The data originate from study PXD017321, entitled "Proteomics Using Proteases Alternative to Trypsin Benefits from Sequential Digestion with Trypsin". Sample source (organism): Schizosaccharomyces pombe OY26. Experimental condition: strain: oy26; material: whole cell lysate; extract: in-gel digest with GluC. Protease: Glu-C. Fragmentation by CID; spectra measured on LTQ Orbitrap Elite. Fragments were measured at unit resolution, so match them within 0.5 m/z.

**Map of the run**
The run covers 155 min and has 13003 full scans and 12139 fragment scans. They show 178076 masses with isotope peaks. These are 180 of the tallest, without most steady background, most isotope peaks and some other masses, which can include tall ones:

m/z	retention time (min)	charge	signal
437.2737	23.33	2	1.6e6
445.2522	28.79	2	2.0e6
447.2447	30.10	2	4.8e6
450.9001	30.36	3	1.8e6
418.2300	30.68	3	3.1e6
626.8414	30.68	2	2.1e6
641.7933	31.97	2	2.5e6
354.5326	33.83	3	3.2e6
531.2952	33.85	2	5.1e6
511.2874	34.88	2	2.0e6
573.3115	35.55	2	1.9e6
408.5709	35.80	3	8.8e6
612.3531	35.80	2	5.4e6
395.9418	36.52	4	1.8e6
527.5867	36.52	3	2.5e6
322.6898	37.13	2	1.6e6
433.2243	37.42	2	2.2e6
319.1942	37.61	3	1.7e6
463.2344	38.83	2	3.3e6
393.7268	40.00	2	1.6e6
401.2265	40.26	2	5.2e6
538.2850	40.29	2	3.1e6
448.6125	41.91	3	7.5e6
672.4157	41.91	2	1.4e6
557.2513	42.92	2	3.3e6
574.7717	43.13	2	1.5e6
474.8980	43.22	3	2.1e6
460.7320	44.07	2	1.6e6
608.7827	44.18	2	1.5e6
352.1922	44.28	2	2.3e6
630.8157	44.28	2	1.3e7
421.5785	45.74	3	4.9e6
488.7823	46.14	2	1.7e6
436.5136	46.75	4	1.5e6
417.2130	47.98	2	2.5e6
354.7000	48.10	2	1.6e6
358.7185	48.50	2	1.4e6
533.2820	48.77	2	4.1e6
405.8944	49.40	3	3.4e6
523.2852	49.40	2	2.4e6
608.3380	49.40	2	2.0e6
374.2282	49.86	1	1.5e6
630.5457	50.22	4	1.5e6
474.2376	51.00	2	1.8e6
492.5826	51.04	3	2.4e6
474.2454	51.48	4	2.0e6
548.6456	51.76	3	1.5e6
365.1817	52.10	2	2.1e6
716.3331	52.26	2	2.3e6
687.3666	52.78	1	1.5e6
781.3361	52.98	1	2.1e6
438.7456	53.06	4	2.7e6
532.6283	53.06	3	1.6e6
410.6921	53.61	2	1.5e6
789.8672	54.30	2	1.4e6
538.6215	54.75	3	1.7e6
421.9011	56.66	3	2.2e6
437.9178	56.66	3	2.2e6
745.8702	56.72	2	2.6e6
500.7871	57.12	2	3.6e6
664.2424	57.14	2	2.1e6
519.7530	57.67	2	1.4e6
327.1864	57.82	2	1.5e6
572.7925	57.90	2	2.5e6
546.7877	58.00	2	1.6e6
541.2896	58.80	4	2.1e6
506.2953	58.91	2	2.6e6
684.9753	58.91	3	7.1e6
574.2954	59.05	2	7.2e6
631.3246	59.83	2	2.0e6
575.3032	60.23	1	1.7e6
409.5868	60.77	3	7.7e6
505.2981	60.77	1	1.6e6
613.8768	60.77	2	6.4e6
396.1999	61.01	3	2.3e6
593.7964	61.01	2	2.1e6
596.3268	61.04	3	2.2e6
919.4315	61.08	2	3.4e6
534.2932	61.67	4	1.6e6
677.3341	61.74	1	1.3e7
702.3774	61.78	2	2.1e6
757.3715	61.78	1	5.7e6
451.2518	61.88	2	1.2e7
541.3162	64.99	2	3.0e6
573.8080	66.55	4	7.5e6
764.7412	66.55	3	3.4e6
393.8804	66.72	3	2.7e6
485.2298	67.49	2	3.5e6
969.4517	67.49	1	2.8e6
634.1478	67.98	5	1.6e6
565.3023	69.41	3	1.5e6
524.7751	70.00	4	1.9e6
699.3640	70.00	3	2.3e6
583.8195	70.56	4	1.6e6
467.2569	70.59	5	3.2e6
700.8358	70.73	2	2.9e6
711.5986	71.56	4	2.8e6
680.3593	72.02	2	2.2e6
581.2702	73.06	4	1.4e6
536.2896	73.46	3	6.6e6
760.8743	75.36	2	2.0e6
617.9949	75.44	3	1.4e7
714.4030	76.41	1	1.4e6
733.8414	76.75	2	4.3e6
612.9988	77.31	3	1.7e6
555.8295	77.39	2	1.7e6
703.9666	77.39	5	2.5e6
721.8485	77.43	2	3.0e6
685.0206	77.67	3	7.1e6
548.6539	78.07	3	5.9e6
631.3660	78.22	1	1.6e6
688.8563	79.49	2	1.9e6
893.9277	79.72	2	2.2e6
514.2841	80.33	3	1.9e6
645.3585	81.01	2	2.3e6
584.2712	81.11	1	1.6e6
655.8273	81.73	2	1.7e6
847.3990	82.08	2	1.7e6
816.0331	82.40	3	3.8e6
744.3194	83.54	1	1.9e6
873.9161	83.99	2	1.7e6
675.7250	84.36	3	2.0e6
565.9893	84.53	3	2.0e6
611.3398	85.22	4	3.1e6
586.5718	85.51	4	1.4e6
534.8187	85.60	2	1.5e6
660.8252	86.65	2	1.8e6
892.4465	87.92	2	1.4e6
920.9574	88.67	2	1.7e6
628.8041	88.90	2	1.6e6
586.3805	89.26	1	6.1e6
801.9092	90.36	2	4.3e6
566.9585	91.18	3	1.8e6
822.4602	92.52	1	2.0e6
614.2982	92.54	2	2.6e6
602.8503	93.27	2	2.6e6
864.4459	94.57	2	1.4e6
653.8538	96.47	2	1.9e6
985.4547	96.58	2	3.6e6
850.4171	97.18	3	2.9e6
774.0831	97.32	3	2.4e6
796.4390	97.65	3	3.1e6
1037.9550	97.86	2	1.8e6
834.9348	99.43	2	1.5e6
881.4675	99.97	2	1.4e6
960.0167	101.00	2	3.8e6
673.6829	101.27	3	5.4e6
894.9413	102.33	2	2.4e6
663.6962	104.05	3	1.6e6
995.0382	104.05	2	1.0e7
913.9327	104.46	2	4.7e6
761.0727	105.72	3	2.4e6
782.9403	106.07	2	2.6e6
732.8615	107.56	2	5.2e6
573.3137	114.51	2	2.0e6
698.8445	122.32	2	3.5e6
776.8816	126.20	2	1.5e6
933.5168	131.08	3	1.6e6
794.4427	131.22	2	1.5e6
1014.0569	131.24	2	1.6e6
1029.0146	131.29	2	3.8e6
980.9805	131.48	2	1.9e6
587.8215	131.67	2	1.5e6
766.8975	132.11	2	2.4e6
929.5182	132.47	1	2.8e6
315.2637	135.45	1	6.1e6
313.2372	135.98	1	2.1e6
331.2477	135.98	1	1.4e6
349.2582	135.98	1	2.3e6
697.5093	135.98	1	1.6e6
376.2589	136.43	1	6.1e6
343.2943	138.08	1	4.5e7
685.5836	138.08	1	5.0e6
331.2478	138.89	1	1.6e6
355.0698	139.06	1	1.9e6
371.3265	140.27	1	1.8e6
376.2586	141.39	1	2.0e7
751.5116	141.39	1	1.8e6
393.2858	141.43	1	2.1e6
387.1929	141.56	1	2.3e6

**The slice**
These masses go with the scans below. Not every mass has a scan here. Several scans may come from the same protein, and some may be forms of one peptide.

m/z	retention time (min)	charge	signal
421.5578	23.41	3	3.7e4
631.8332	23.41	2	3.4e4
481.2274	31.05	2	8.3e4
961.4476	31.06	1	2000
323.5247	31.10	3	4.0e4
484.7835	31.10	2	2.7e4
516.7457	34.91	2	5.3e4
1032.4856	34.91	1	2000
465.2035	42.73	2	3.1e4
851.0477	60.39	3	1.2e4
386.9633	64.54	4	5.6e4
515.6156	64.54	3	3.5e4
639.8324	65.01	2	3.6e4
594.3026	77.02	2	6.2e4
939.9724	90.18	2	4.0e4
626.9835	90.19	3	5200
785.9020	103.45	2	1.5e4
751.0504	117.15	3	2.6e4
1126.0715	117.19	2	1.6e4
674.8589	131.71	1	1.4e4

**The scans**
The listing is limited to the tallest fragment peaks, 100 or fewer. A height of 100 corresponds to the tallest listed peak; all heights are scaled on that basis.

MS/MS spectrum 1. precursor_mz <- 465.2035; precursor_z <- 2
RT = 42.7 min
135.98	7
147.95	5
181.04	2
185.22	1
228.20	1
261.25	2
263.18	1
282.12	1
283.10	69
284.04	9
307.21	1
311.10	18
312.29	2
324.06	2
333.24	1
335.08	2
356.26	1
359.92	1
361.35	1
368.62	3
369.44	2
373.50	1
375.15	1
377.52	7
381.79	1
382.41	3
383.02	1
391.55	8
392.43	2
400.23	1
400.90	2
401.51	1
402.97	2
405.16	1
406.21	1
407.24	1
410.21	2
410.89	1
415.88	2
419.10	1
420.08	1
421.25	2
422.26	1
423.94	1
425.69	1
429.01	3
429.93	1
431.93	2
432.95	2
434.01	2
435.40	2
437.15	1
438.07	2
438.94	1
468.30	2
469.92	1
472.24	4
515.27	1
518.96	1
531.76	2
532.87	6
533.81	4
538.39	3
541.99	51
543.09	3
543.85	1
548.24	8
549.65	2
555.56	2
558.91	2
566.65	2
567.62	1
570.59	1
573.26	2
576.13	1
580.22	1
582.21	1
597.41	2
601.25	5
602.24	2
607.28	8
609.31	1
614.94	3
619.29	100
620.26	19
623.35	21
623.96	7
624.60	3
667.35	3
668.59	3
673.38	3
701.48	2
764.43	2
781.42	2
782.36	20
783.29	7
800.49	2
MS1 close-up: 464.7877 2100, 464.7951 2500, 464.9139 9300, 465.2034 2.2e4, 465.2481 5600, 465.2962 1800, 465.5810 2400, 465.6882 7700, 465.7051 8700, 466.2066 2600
Explained peaks: 147.95 y1, 283.10 a2, 311.10 b2, 538.39 b4, 548.24 y4, 601.25 y5-H2O, 619.29 y5, 620.26 y5 13C, 667.35 b5, 782.36 y6 or b6
Peptide candidates:
1. FYAREDE: 0.99
Protein: Putative oxidoreductase C1F5.03c (SPAC1F5.03c, Q10058)

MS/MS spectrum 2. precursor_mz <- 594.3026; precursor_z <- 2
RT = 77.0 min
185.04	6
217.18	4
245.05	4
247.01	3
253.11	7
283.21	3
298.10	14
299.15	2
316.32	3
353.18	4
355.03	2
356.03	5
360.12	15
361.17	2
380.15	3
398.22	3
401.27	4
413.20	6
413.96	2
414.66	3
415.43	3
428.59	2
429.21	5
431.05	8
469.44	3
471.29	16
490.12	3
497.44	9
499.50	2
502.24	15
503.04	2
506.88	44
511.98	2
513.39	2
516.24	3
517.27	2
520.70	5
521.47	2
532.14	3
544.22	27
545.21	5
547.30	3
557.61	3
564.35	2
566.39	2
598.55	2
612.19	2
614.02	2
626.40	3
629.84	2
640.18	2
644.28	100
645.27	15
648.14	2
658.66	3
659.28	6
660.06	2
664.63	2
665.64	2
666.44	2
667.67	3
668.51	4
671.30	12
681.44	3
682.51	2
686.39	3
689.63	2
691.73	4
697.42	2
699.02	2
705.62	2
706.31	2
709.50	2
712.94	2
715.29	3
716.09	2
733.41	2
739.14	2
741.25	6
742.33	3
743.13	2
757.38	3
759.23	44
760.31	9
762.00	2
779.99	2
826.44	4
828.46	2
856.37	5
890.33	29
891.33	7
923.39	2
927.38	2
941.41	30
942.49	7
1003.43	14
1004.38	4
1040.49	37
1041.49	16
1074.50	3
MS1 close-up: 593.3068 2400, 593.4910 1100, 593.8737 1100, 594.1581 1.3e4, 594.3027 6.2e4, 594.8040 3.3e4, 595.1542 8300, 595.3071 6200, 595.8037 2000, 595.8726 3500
Explained peaks: 185.04 b2, 247.01 y2, 298.10 b3, 401.27 a4, 429.21 b4, 471.29 b9 2+, 490.12 y4, 502.24 y9 2+, 516.24 a5, 544.22 b5, 545.21 b5 13C, 547.30 y5, 644.28 y6, 645.27 y6 13C, 741.25 y7-H2O, 759.23 y7, 760.31 y7 13C, 826.44 b8, 890.33 y8, 891.33 y8 13C, 923.39 b9-H2O, 941.41 b9, 942.49 b9 13C, 1003.43 y9, 1004.38 y9 13C, 1040.49 b10, 1041.49 b10 13C, 1074.50 y10
Peptide candidates:
1. LAIMDPGKDVE: 0.99
Protein: Probable proteasome subunit alpha type-4 (pre6, Q10329)

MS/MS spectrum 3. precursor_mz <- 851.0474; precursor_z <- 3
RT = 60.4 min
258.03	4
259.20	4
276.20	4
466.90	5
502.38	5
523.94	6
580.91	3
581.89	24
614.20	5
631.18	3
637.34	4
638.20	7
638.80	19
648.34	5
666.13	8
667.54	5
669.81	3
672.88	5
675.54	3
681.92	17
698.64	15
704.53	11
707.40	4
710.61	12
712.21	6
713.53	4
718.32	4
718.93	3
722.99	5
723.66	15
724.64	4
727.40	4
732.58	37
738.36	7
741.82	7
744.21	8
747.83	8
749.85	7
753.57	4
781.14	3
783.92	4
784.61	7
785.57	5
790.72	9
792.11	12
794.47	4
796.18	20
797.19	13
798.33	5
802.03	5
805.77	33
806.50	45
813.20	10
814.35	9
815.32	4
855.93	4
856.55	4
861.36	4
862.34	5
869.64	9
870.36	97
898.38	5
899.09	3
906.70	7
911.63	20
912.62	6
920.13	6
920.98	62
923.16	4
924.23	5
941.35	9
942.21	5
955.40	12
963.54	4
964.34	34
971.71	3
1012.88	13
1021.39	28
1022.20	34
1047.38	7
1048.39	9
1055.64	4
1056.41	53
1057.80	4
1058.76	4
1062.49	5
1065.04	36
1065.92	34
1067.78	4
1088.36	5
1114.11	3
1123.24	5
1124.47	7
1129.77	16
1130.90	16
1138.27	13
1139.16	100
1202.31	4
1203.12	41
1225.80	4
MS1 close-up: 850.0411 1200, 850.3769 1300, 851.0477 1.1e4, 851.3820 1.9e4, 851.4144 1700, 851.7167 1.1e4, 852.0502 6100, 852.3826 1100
Explained peaks: 276.20 y2, 638.80 b12 2+, 681.92 b13 2+, 710.61 b20 3+, 712.21 y6, 732.58 b14 2+, 805.77 b15 2+, 813.20 y7, 870.36 b16 2+, 911.63 b17-H2O 2+, 941.35 y8, 942.21 y8 13C, 955.40 b18-NH3 2+ or b18-H2O 2+, 964.34 b18 2+, 1021.39 b19 2+, 1065.04 b20 2+, 1088.36 y9, 1129.77 b21-H2O 2+
Peptide candidates:
1. SRIGSSSTRNDNSTFQTSDSFQE: 0.99
Protein: Vacuolar transporter chaperone complex subunit 4 (vtc4, P78810)

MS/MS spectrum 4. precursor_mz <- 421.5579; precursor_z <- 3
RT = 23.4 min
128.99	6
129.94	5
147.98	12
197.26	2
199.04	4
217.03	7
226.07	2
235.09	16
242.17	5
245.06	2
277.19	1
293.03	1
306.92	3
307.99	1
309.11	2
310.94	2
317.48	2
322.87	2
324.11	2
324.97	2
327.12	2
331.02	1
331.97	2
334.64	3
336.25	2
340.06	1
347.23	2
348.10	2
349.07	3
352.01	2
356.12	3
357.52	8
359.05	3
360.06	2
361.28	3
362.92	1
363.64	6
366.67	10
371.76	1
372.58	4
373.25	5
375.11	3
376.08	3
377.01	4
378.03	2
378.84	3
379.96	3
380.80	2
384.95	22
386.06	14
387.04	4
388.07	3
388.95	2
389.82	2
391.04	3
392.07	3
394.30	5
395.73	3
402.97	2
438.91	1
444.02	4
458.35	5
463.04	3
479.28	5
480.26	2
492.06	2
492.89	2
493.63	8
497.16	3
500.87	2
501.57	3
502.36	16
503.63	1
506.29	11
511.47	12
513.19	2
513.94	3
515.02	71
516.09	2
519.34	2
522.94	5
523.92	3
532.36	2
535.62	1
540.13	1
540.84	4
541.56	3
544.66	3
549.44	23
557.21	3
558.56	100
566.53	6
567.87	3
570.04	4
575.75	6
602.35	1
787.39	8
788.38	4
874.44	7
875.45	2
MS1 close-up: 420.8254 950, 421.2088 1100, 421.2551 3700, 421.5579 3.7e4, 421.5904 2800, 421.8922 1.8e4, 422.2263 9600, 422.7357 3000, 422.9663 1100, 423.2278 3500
Explained peaks: 147.98 y1, 217.03 y2-H2O, 235.09 y2, 242.17 b2, 479.28 b9 2+, 502.36 y10-H2O 2+, 511.47 y10 2+, 515.02 b10 2+, 549.44 b11-H2O 2+, 558.56 b11 2+
Peptide candidates:
1. LKGKSKEDAASE: 0.98
Protein: Putative acyl-CoA-binding protein (SPBC1539.06, Q9Y7Z3)

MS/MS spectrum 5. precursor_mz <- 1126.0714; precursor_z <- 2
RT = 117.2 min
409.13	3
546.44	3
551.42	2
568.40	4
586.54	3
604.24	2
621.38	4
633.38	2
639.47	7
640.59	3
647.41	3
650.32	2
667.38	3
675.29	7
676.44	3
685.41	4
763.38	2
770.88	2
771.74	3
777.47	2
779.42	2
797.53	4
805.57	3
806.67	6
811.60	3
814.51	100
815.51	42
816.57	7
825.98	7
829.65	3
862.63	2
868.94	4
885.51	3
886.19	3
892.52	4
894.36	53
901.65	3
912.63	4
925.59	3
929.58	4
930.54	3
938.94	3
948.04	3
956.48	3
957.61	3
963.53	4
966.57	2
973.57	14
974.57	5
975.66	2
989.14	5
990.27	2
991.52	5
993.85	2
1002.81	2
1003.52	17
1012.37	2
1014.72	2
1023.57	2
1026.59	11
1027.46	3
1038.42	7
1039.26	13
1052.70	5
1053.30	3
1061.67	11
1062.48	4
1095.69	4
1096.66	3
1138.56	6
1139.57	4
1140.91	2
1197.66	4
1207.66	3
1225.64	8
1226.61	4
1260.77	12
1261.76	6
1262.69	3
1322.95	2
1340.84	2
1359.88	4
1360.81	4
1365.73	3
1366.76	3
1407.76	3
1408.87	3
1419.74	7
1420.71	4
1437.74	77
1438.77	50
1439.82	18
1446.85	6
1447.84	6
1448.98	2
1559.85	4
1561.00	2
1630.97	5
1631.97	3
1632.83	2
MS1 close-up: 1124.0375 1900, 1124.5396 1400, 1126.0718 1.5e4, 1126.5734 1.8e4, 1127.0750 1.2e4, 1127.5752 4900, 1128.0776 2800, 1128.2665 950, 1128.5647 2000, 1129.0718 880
Explained peaks: 604.24 b5-NH3, 621.38 b5, 675.29 b6-NH3, 676.44 b6-NH3 13C, 777.47 a7, 797.53 y7-NH3, 805.57 b7, 814.51 y7, 815.51 y7 13C, 892.52 b8, 894.36 y16 2+, 929.58 y8, 930.54 y8 13C, 963.53 a9, 973.57 b9-H2O, 991.52 b9, 1026.59 y9, 1027.46 y9 13C, 1061.67 y19 2+, 1095.69 y10-H2O, 1138.56 b10, 1139.57 b10 13C, 1197.66 a11, 1207.66 b11-H2O, 1225.64 b11, 1226.61 b11 13C, 1260.77 y11, 1261.76 y11 13C, 1419.74 b13-H2O, 1437.74 b13, 1438.77 b13 13C, 1446.85 y13, 1447.84 y13 13C, 1559.85 y14, 1561.00 y14 13C, 1630.97 y15, 1631.97 y15 13C
Peptide candidates:
1. (+42.01)-SGYDRALSVFSPDGRLLQVE: 0.99
Protein: Probable proteasome subunit alpha type-4 (pre6, Q10329)

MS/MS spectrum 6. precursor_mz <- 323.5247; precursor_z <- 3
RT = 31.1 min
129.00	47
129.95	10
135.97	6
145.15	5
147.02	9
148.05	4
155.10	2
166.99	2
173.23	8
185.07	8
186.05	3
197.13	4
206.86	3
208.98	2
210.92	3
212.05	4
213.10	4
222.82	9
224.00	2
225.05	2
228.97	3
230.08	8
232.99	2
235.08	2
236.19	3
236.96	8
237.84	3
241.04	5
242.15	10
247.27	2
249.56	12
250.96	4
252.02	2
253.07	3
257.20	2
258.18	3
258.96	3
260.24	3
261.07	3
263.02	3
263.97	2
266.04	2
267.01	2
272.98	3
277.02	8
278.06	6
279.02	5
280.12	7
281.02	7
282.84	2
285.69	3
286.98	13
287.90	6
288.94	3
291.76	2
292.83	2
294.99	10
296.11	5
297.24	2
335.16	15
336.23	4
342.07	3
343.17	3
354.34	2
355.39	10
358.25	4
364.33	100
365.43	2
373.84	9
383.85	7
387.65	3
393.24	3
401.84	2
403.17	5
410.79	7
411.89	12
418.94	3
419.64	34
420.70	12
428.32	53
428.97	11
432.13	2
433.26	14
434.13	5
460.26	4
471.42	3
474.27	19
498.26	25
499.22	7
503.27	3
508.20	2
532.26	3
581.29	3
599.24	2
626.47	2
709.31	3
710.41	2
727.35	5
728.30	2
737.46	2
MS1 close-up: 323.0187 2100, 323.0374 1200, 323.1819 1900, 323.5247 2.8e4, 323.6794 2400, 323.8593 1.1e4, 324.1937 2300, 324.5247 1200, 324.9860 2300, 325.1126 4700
Explained peaks: 129.00 y1-H2O, 135.97 immonium Y, 147.02 y1, 242.15 b2, 249.56 y4 2+, 335.16 y3, 355.39 y6-H2O 2+, 364.33 y6 2+, 411.89 b7 2+, 428.32 y7 2+, 498.26 y4, 499.22 y4 13C, 727.35 y6, 728.30 y6 13C
Peptide candidates:
1. LKTKYGMK: 0.99
Protein: Putative acyl-CoA-binding protein (SPBC1539.06, Q9Y7Z3)

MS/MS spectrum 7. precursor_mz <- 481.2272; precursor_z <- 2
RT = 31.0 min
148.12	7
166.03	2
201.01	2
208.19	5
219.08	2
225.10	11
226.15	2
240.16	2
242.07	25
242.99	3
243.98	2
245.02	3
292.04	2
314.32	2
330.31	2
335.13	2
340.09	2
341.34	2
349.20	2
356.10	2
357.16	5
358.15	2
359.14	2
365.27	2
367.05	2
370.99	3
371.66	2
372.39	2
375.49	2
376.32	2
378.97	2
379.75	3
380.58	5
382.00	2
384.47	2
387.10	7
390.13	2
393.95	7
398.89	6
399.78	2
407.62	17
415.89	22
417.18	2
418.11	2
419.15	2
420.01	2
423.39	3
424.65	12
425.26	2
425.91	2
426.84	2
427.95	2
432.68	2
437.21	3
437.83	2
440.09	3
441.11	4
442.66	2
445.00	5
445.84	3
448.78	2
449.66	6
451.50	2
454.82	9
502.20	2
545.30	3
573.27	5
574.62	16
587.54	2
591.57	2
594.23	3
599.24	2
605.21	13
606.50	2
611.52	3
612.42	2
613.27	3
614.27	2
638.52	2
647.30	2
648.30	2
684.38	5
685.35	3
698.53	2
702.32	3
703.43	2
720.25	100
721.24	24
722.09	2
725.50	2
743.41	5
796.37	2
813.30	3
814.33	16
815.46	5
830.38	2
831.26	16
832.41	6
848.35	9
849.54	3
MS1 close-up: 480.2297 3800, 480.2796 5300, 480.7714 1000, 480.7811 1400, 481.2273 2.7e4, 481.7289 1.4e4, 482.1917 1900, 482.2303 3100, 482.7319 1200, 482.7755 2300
Explained peaks: 148.12 y1, 201.01 y2-H2O, 219.08 y2, 225.10 b2-NH3, 242.07 b2, 357.16 b3, 358.15 b3 13C, 407.62 b7 2+, 415.89 y7-H2O 2+, 424.65 y7 2+, 605.21 y5, 702.32 y6-H2O, 720.25 y6, 721.24 y6 13C, 743.41 b6, 814.33 b7, 815.46 b7 13C, 831.26 y7-NH3, 832.41 y7-NH3 13C, 848.35 y7, 849.54 y7 13C
Peptide candidates:
1. IQDEKEAE: 0.99
Protein: Probable proteasome subunit alpha type-4 (pre6, Q10329)

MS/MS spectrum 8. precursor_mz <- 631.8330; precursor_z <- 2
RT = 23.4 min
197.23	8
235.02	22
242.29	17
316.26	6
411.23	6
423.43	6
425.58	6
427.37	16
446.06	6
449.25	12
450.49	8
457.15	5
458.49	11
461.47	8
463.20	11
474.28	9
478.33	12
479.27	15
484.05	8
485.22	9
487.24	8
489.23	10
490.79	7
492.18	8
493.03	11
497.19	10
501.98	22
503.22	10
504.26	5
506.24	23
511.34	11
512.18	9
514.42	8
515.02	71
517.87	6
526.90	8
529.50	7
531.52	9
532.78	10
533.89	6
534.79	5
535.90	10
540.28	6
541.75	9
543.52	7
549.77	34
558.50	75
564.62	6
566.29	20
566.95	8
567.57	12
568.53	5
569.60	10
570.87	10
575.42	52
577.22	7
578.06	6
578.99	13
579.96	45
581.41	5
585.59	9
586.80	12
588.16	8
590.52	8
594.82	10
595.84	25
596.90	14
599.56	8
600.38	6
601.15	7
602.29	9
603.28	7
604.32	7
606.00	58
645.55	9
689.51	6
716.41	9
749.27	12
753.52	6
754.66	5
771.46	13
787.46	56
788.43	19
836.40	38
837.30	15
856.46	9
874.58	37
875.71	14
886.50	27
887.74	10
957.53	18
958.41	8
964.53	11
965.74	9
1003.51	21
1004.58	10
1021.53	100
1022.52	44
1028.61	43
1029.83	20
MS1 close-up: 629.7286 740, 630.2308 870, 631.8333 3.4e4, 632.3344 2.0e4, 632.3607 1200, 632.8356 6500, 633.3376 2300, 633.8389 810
Same neutral mass as scan 4, in a different charge state and at about the same time. Shared peaks include scan 4's b2, b10 2+, b11 2+, y2 and y10 2+.
Explained peaks: 235.02 y2, 242.29 b2, 427.37 b4, 492.18 y5, 511.34 y10 2+, 514.42 b5, 515.02 b10 2+, 558.50 b11 2+, 575.42 y11 2+, 749.27 y7, 753.52 b7-H2O, 771.46 b7, 836.40 y8, 837.30 y8 13C, 886.50 b8, 957.53 b9, 958.41 b9 13C, 964.53 y9, 1003.51 y10-H2O, 1004.58 y10-H2O 13C, 1021.53 y10, 1022.52 y10 13C, 1028.61 b10
Peptide candidates:
1. LKGKSKEDAASE: 0.99
Protein: Putative acyl-CoA-binding protein (SPBC1539.06, Q9Y7Z3)

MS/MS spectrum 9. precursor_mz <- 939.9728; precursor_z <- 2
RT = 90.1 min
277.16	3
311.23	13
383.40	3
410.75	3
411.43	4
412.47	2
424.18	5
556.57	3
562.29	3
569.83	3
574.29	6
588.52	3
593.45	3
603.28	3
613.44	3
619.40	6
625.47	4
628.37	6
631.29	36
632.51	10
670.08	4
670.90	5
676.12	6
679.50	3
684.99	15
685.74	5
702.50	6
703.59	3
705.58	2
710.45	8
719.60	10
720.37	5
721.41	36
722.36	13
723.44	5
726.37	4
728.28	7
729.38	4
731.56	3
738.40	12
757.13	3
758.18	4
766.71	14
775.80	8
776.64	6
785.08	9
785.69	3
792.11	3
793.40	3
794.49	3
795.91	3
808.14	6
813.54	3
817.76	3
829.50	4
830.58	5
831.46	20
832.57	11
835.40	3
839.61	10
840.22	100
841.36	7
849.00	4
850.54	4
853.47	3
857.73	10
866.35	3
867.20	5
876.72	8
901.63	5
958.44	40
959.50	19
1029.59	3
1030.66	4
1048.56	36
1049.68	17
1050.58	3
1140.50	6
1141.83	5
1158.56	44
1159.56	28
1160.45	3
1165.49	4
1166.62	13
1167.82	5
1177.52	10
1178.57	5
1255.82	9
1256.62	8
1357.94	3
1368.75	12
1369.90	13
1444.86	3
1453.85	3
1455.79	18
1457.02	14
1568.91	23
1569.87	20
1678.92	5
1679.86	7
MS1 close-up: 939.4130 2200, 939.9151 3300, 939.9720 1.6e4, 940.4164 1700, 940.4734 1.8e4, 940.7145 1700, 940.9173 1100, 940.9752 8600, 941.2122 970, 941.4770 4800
Explained peaks: 311.23 y2, 424.18 y3, 702.50 b6, 703.59 b6 13C, 721.41 y6, 722.36 y6 13C, 785.08 b14 2+, 813.54 b7-H2O, 831.46 b7, 832.57 b7 13C, 840.22 y14 2+, 850.54 y7, 1029.59 b9, 1048.56 y9, 1049.68 y9 13C, 1140.50 b10-H2O, 1158.56 b10, 1177.52 y10, 1178.57 y10 13C, 1255.82 b11, 1256.62 b11 13C, 1453.85 y12, 1455.79 b13, 1568.91 b14, 1569.87 b14 13C, 1678.92 y14
Peptide candidates:
1. TVPKFEEPTEPTVIYE: 0.99
Protein: Vacuolar transporter chaperone complex subunit 4 (vtc4, P78810)

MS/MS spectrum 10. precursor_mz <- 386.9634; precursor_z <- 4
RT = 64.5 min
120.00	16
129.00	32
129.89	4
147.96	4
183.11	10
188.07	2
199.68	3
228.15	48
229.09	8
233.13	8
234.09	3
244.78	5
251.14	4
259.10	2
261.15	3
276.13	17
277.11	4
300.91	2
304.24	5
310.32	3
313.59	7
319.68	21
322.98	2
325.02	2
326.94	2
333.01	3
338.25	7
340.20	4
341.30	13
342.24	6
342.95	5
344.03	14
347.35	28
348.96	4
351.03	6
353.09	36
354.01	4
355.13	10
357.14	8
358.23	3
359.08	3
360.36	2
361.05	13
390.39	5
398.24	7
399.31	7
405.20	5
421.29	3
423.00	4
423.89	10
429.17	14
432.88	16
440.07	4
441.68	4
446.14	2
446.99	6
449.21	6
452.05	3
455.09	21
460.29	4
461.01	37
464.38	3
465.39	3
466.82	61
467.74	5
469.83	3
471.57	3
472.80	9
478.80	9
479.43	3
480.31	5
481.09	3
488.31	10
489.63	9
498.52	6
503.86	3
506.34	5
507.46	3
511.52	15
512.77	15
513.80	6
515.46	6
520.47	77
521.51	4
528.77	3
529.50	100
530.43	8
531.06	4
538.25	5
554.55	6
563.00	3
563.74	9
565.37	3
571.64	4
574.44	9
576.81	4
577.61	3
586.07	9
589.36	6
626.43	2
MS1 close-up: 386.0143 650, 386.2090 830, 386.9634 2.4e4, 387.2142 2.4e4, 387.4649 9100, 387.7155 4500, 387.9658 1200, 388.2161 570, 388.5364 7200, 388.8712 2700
Explained peaks: 120.00 immonium F, 261.15 b2, 276.13 y2, 319.68 b8 3+, 353.09 y6 2+, 398.24 b3, 429.17 y11 3+, 466.82 y12 3+ or b12 3+, 478.80 b8 2+, 488.31 y4, 520.47 b9-H2O 2+, 529.50 b9 2+, 574.44 y10 2+, 586.07 b10 2+, 589.36 y5
Peptide candidates:
1. FLHSDKIDTIVKE: 0.99
Protein: Probable proteasome subunit alpha type-4 (pre6, Q10329)

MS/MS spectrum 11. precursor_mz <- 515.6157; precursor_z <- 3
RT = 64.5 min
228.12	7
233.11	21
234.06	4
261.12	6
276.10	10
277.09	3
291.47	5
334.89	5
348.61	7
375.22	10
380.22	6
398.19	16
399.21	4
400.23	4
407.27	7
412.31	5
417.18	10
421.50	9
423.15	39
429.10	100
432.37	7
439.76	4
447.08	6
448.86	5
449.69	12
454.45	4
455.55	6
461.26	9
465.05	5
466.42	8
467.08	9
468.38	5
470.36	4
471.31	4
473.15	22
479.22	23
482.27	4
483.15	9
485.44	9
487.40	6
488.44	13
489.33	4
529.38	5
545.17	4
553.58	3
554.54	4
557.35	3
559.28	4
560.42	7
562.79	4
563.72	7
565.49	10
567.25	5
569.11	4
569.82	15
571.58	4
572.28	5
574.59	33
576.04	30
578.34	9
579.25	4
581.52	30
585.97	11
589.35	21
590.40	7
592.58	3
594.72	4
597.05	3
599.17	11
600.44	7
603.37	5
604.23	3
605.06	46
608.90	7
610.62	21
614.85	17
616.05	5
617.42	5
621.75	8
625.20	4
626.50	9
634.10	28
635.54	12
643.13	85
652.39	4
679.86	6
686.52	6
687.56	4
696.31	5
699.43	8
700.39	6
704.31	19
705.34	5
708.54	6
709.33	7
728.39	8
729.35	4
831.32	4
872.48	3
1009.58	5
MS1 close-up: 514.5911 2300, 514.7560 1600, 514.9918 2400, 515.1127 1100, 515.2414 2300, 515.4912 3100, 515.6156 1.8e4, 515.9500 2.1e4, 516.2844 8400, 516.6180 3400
The same neutral mass as scan 10, at another charge and at about the same time. Recurring here: that scan's b3, b8 2+, b10 2+, y2, y4, y5, y10 2+ and y11 3+.
Explained peaks: 233.11 a2, 261.12 b2, 276.10 y2, 375.22 y3, 380.22 b3-H2O, 398.19 b3, 399.21 b3 13C, 421.50 b7 2+, 429.10 y11 3+, 473.15 y8 2+, 479.22 b8 2+, 488.44 y4, 489.33 y4 13C, 565.49 y10-H2O 2+, 574.59 y10 2+, 585.97 b10 2+, 589.35 y5, 590.40 y5 13C, 626.50 b11-H2O 2+, 635.54 b11 2+, 643.13 y11 2+, 699.43 y12 2+ or b12 2+, 704.31 y6, 705.34 y6 13C, 728.39 b6, 729.35 b6 13C
Peptide candidates:
1. FLHSDKIDTIVKE: 0.99
Protein: Probable proteasome subunit alpha type-4 (pre6, Q10329)

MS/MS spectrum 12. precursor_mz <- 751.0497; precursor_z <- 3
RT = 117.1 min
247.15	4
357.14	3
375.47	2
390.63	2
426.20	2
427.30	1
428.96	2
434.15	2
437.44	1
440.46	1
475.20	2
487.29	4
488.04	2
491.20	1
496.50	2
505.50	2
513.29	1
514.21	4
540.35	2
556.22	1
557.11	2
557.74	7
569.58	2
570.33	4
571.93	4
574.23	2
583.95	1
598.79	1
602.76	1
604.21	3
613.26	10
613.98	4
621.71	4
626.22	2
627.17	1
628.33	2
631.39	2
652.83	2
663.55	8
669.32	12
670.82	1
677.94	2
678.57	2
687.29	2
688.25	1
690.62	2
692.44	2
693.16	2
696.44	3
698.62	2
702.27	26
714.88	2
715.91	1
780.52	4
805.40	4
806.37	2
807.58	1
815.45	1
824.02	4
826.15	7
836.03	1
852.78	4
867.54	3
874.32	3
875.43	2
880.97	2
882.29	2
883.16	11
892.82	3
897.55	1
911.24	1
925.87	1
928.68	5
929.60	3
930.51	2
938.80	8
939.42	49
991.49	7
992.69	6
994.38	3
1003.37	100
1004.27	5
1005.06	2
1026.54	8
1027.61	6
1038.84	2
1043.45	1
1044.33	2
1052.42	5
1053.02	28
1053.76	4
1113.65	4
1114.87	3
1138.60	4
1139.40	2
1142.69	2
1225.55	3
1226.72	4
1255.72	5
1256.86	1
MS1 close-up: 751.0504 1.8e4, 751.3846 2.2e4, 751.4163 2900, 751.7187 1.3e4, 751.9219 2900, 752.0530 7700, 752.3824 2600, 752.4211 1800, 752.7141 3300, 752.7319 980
The same neutral mass as scan 5, at another charge and at about the same time. The peaks in common include that scan's b7, b9, b10, b11 and y9.
Explained peaks: 247.15 y2, 357.14 y3-H2O, 613.26 b11 2+, 669.32 b18 3+, 702.27 b19 3+ or y19-H2O 3+, 780.52 y14 2+, 805.40 b7, 806.37 b7 13C, 939.42 b17 2+, 991.49 b9, 1003.37 b18 2+, 1026.54 y9, 1027.61 y9 13C, 1113.65 y10, 1138.60 b10, 1225.55 b11
Peptide candidates:
1. (+42.01)-SGYDRALSVFSPDGRLLQVE: 0.99
Protein: Probable proteasome subunit alpha type-4 (pre6, Q10329)

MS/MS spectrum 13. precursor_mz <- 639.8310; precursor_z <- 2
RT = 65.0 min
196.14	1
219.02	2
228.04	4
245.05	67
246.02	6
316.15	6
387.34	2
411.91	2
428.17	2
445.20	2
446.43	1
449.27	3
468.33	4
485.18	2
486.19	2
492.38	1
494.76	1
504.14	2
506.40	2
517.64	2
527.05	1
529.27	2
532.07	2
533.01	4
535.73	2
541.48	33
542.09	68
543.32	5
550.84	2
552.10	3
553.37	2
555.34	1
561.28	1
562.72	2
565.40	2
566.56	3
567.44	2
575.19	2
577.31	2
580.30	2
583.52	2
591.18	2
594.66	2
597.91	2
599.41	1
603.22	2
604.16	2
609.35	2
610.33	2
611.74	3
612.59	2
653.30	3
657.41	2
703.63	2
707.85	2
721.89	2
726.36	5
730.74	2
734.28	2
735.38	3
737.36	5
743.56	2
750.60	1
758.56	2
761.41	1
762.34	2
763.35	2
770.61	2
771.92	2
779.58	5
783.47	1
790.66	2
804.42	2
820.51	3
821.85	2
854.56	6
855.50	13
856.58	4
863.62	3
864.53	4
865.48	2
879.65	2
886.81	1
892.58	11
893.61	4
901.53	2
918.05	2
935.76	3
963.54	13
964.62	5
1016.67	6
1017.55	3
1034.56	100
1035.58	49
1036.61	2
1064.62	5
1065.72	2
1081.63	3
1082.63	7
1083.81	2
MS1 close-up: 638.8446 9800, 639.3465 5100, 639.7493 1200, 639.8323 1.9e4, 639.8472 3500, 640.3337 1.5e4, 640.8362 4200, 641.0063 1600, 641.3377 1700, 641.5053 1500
Explained peaks: 245.05 y2, 316.15 y3, 603.22 b5-H2O, 762.34 b7-NH3, 779.58 b7, 864.53 a8, 892.58 b8, 893.61 b8 13C, 901.53 y9, 963.54 b9, 964.62 b9 13C, 1016.67 b10-H2O, 1034.56 b10, 1035.58 b10 13C, 1064.62 y10, 1065.72 y10 13C
Peptide candidates:
1. ITYKDGTIAAPE: 0.99
Protein: Putative oxidoreductase C1F5.03c (SPAC1F5.03c, Q10058)

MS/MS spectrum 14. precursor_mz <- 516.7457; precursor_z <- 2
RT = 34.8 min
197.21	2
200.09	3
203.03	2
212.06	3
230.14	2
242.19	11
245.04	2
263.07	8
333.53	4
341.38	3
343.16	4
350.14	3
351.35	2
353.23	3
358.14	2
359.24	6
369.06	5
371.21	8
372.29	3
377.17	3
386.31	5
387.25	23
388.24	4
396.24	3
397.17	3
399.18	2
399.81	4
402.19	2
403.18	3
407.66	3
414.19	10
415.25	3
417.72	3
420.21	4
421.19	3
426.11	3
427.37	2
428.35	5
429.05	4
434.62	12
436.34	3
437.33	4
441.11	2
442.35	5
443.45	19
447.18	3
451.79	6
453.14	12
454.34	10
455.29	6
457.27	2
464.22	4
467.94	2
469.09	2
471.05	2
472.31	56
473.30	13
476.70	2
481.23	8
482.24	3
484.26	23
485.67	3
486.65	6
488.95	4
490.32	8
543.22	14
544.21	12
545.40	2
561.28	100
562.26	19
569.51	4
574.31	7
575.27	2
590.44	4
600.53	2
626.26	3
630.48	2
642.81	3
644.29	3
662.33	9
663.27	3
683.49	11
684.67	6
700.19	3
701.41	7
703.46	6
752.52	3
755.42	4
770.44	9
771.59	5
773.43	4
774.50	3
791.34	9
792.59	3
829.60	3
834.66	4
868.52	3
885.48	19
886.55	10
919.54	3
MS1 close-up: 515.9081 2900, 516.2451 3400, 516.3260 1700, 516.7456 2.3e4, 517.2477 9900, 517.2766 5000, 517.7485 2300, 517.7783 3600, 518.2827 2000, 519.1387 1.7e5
Explained peaks: 242.19 b2, 263.07 y2, 350.14 y3, 353.23 b3-H2O, 371.21 b3, 372.29 b3 13C, 443.45 b8 2+, 447.18 y4-NH3, 464.22 y4, 472.31 b4, 473.30 b4 13C, 543.22 y5-H2O, 561.28 y5, 562.26 y5 13C, 644.29 y6-H2O, 662.33 y6, 663.27 y6 13C, 683.49 b6, 684.67 b6 13C, 752.52 b7-H2O, 770.44 b7, 771.59 b7 13C, 791.34 y7, 885.48 b8, 886.55 b8 13C
Peptide candidates:
1. LKETPNSDE: 0.99
Protein: Putative acyl-CoA-binding protein (SPBC1539.06, Q9Y7Z3)

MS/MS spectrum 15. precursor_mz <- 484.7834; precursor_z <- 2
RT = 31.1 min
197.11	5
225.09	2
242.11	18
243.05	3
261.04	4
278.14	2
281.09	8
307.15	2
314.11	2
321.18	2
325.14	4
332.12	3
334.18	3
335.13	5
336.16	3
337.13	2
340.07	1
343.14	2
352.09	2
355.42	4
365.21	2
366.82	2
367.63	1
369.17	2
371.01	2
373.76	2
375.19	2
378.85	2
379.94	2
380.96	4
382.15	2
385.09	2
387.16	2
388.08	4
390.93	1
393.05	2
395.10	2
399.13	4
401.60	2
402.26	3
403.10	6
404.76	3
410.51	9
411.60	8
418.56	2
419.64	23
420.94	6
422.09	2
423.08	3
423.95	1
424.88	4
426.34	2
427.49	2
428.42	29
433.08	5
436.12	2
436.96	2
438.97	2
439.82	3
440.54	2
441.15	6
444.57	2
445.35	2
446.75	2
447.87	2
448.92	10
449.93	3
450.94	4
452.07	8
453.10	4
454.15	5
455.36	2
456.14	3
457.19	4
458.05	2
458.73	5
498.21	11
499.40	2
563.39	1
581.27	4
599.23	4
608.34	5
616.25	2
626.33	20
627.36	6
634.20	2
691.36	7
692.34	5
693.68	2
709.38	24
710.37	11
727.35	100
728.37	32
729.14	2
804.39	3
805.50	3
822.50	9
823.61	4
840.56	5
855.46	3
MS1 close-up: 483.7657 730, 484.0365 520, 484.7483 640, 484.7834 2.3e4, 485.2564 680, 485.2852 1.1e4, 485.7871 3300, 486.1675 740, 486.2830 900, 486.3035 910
Same neutral mass as scan 6, at another charge and at about the same time. The peaks in common include that scan's b2, y3, y4, y6 and y7 2+.
Explained peaks: 225.09 b2-NH3, 242.11 b2, 325.14 b3-H2O, 335.13 y3, 343.14 b3, 428.42 y7 2+, 498.21 y4, 499.40 y4 13C, 616.25 b5-H2O, 626.33 y5, 627.36 y5 13C, 691.36 b6, 709.38 y6-H2O, 710.37 y6-H2O 13C, 727.35 y6, 728.37 y6 13C, 804.39 b7-H2O, 822.50 b7, 823.61 b7 13C, 855.46 y7
Peptide candidates:
1. LKTKYGMK: 0.99
Protein: Putative acyl-CoA-binding protein (SPBC1539.06, Q9Y7Z3)

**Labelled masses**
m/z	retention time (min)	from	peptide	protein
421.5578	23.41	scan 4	LKGKSKEDAASE	SPBC1539.06
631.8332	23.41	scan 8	LKGKSKEDAASE	SPBC1539.06
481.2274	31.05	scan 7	IQDEKEAE	pre6
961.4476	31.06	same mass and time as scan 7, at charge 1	IQDEKEAE	pre6
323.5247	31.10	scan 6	LKTKYGMK	SPBC1539.06
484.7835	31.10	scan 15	LKTKYGMK	SPBC1539.06
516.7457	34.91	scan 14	LKETPNSDE	SPBC1539.06
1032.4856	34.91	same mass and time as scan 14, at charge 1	LKETPNSDE	SPBC1539.06
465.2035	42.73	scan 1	FYAREDE	SPAC1F5.03c
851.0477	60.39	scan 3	SRIGSSSTRNDNSTFQTSDSFQE	vtc4
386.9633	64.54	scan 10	FLHSDKIDTIVKE	pre6
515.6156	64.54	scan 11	FLHSDKIDTIVKE	pre6
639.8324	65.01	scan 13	ITYKDGTIAAPE	SPAC1F5.03c
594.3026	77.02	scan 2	LAIMDPGKDVE	pre6
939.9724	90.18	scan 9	TVPKFEEPTEPTVIYE	vtc4
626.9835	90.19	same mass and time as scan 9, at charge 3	TVPKFEEPTEPTVIYE	vtc4
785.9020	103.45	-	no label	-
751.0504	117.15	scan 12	(+42.01)-SGYDRALSVFSPDGRLLQVE	pre6
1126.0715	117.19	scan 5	(+42.01)-SGYDRALSVFSPDGRLLQVE	pre6
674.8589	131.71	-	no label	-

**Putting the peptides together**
- Scans 1 and 13: 2 peptides of Putative oxidoreductase C1F5.03c (SPAC1F5.03c, Q10058). These scans cover residues 248-266 of its 382 residues.
- Scans 2, 5, 7, 10, 11 and 12: 4 peptides of Probable proteasome subunit alpha type-4 (pre6, Q10329). These scans cover residues 2-21 and 208-239 of its 259 residues.
- Scans 3 and 9: 2 peptides of Vacuolar transporter chaperone complex subunit 4 (vtc4, P78810). These scans cover residues 527-549 and 587-602 of its 721 residues.
- Scans 4, 6, 8, 14 and 15: 3 peptides of Putative acyl-CoA-binding protein (SPBC1539.06, Q9Y7Z3). These scans cover residues 15-23, 61-72 and 80-87 of its 87 residues.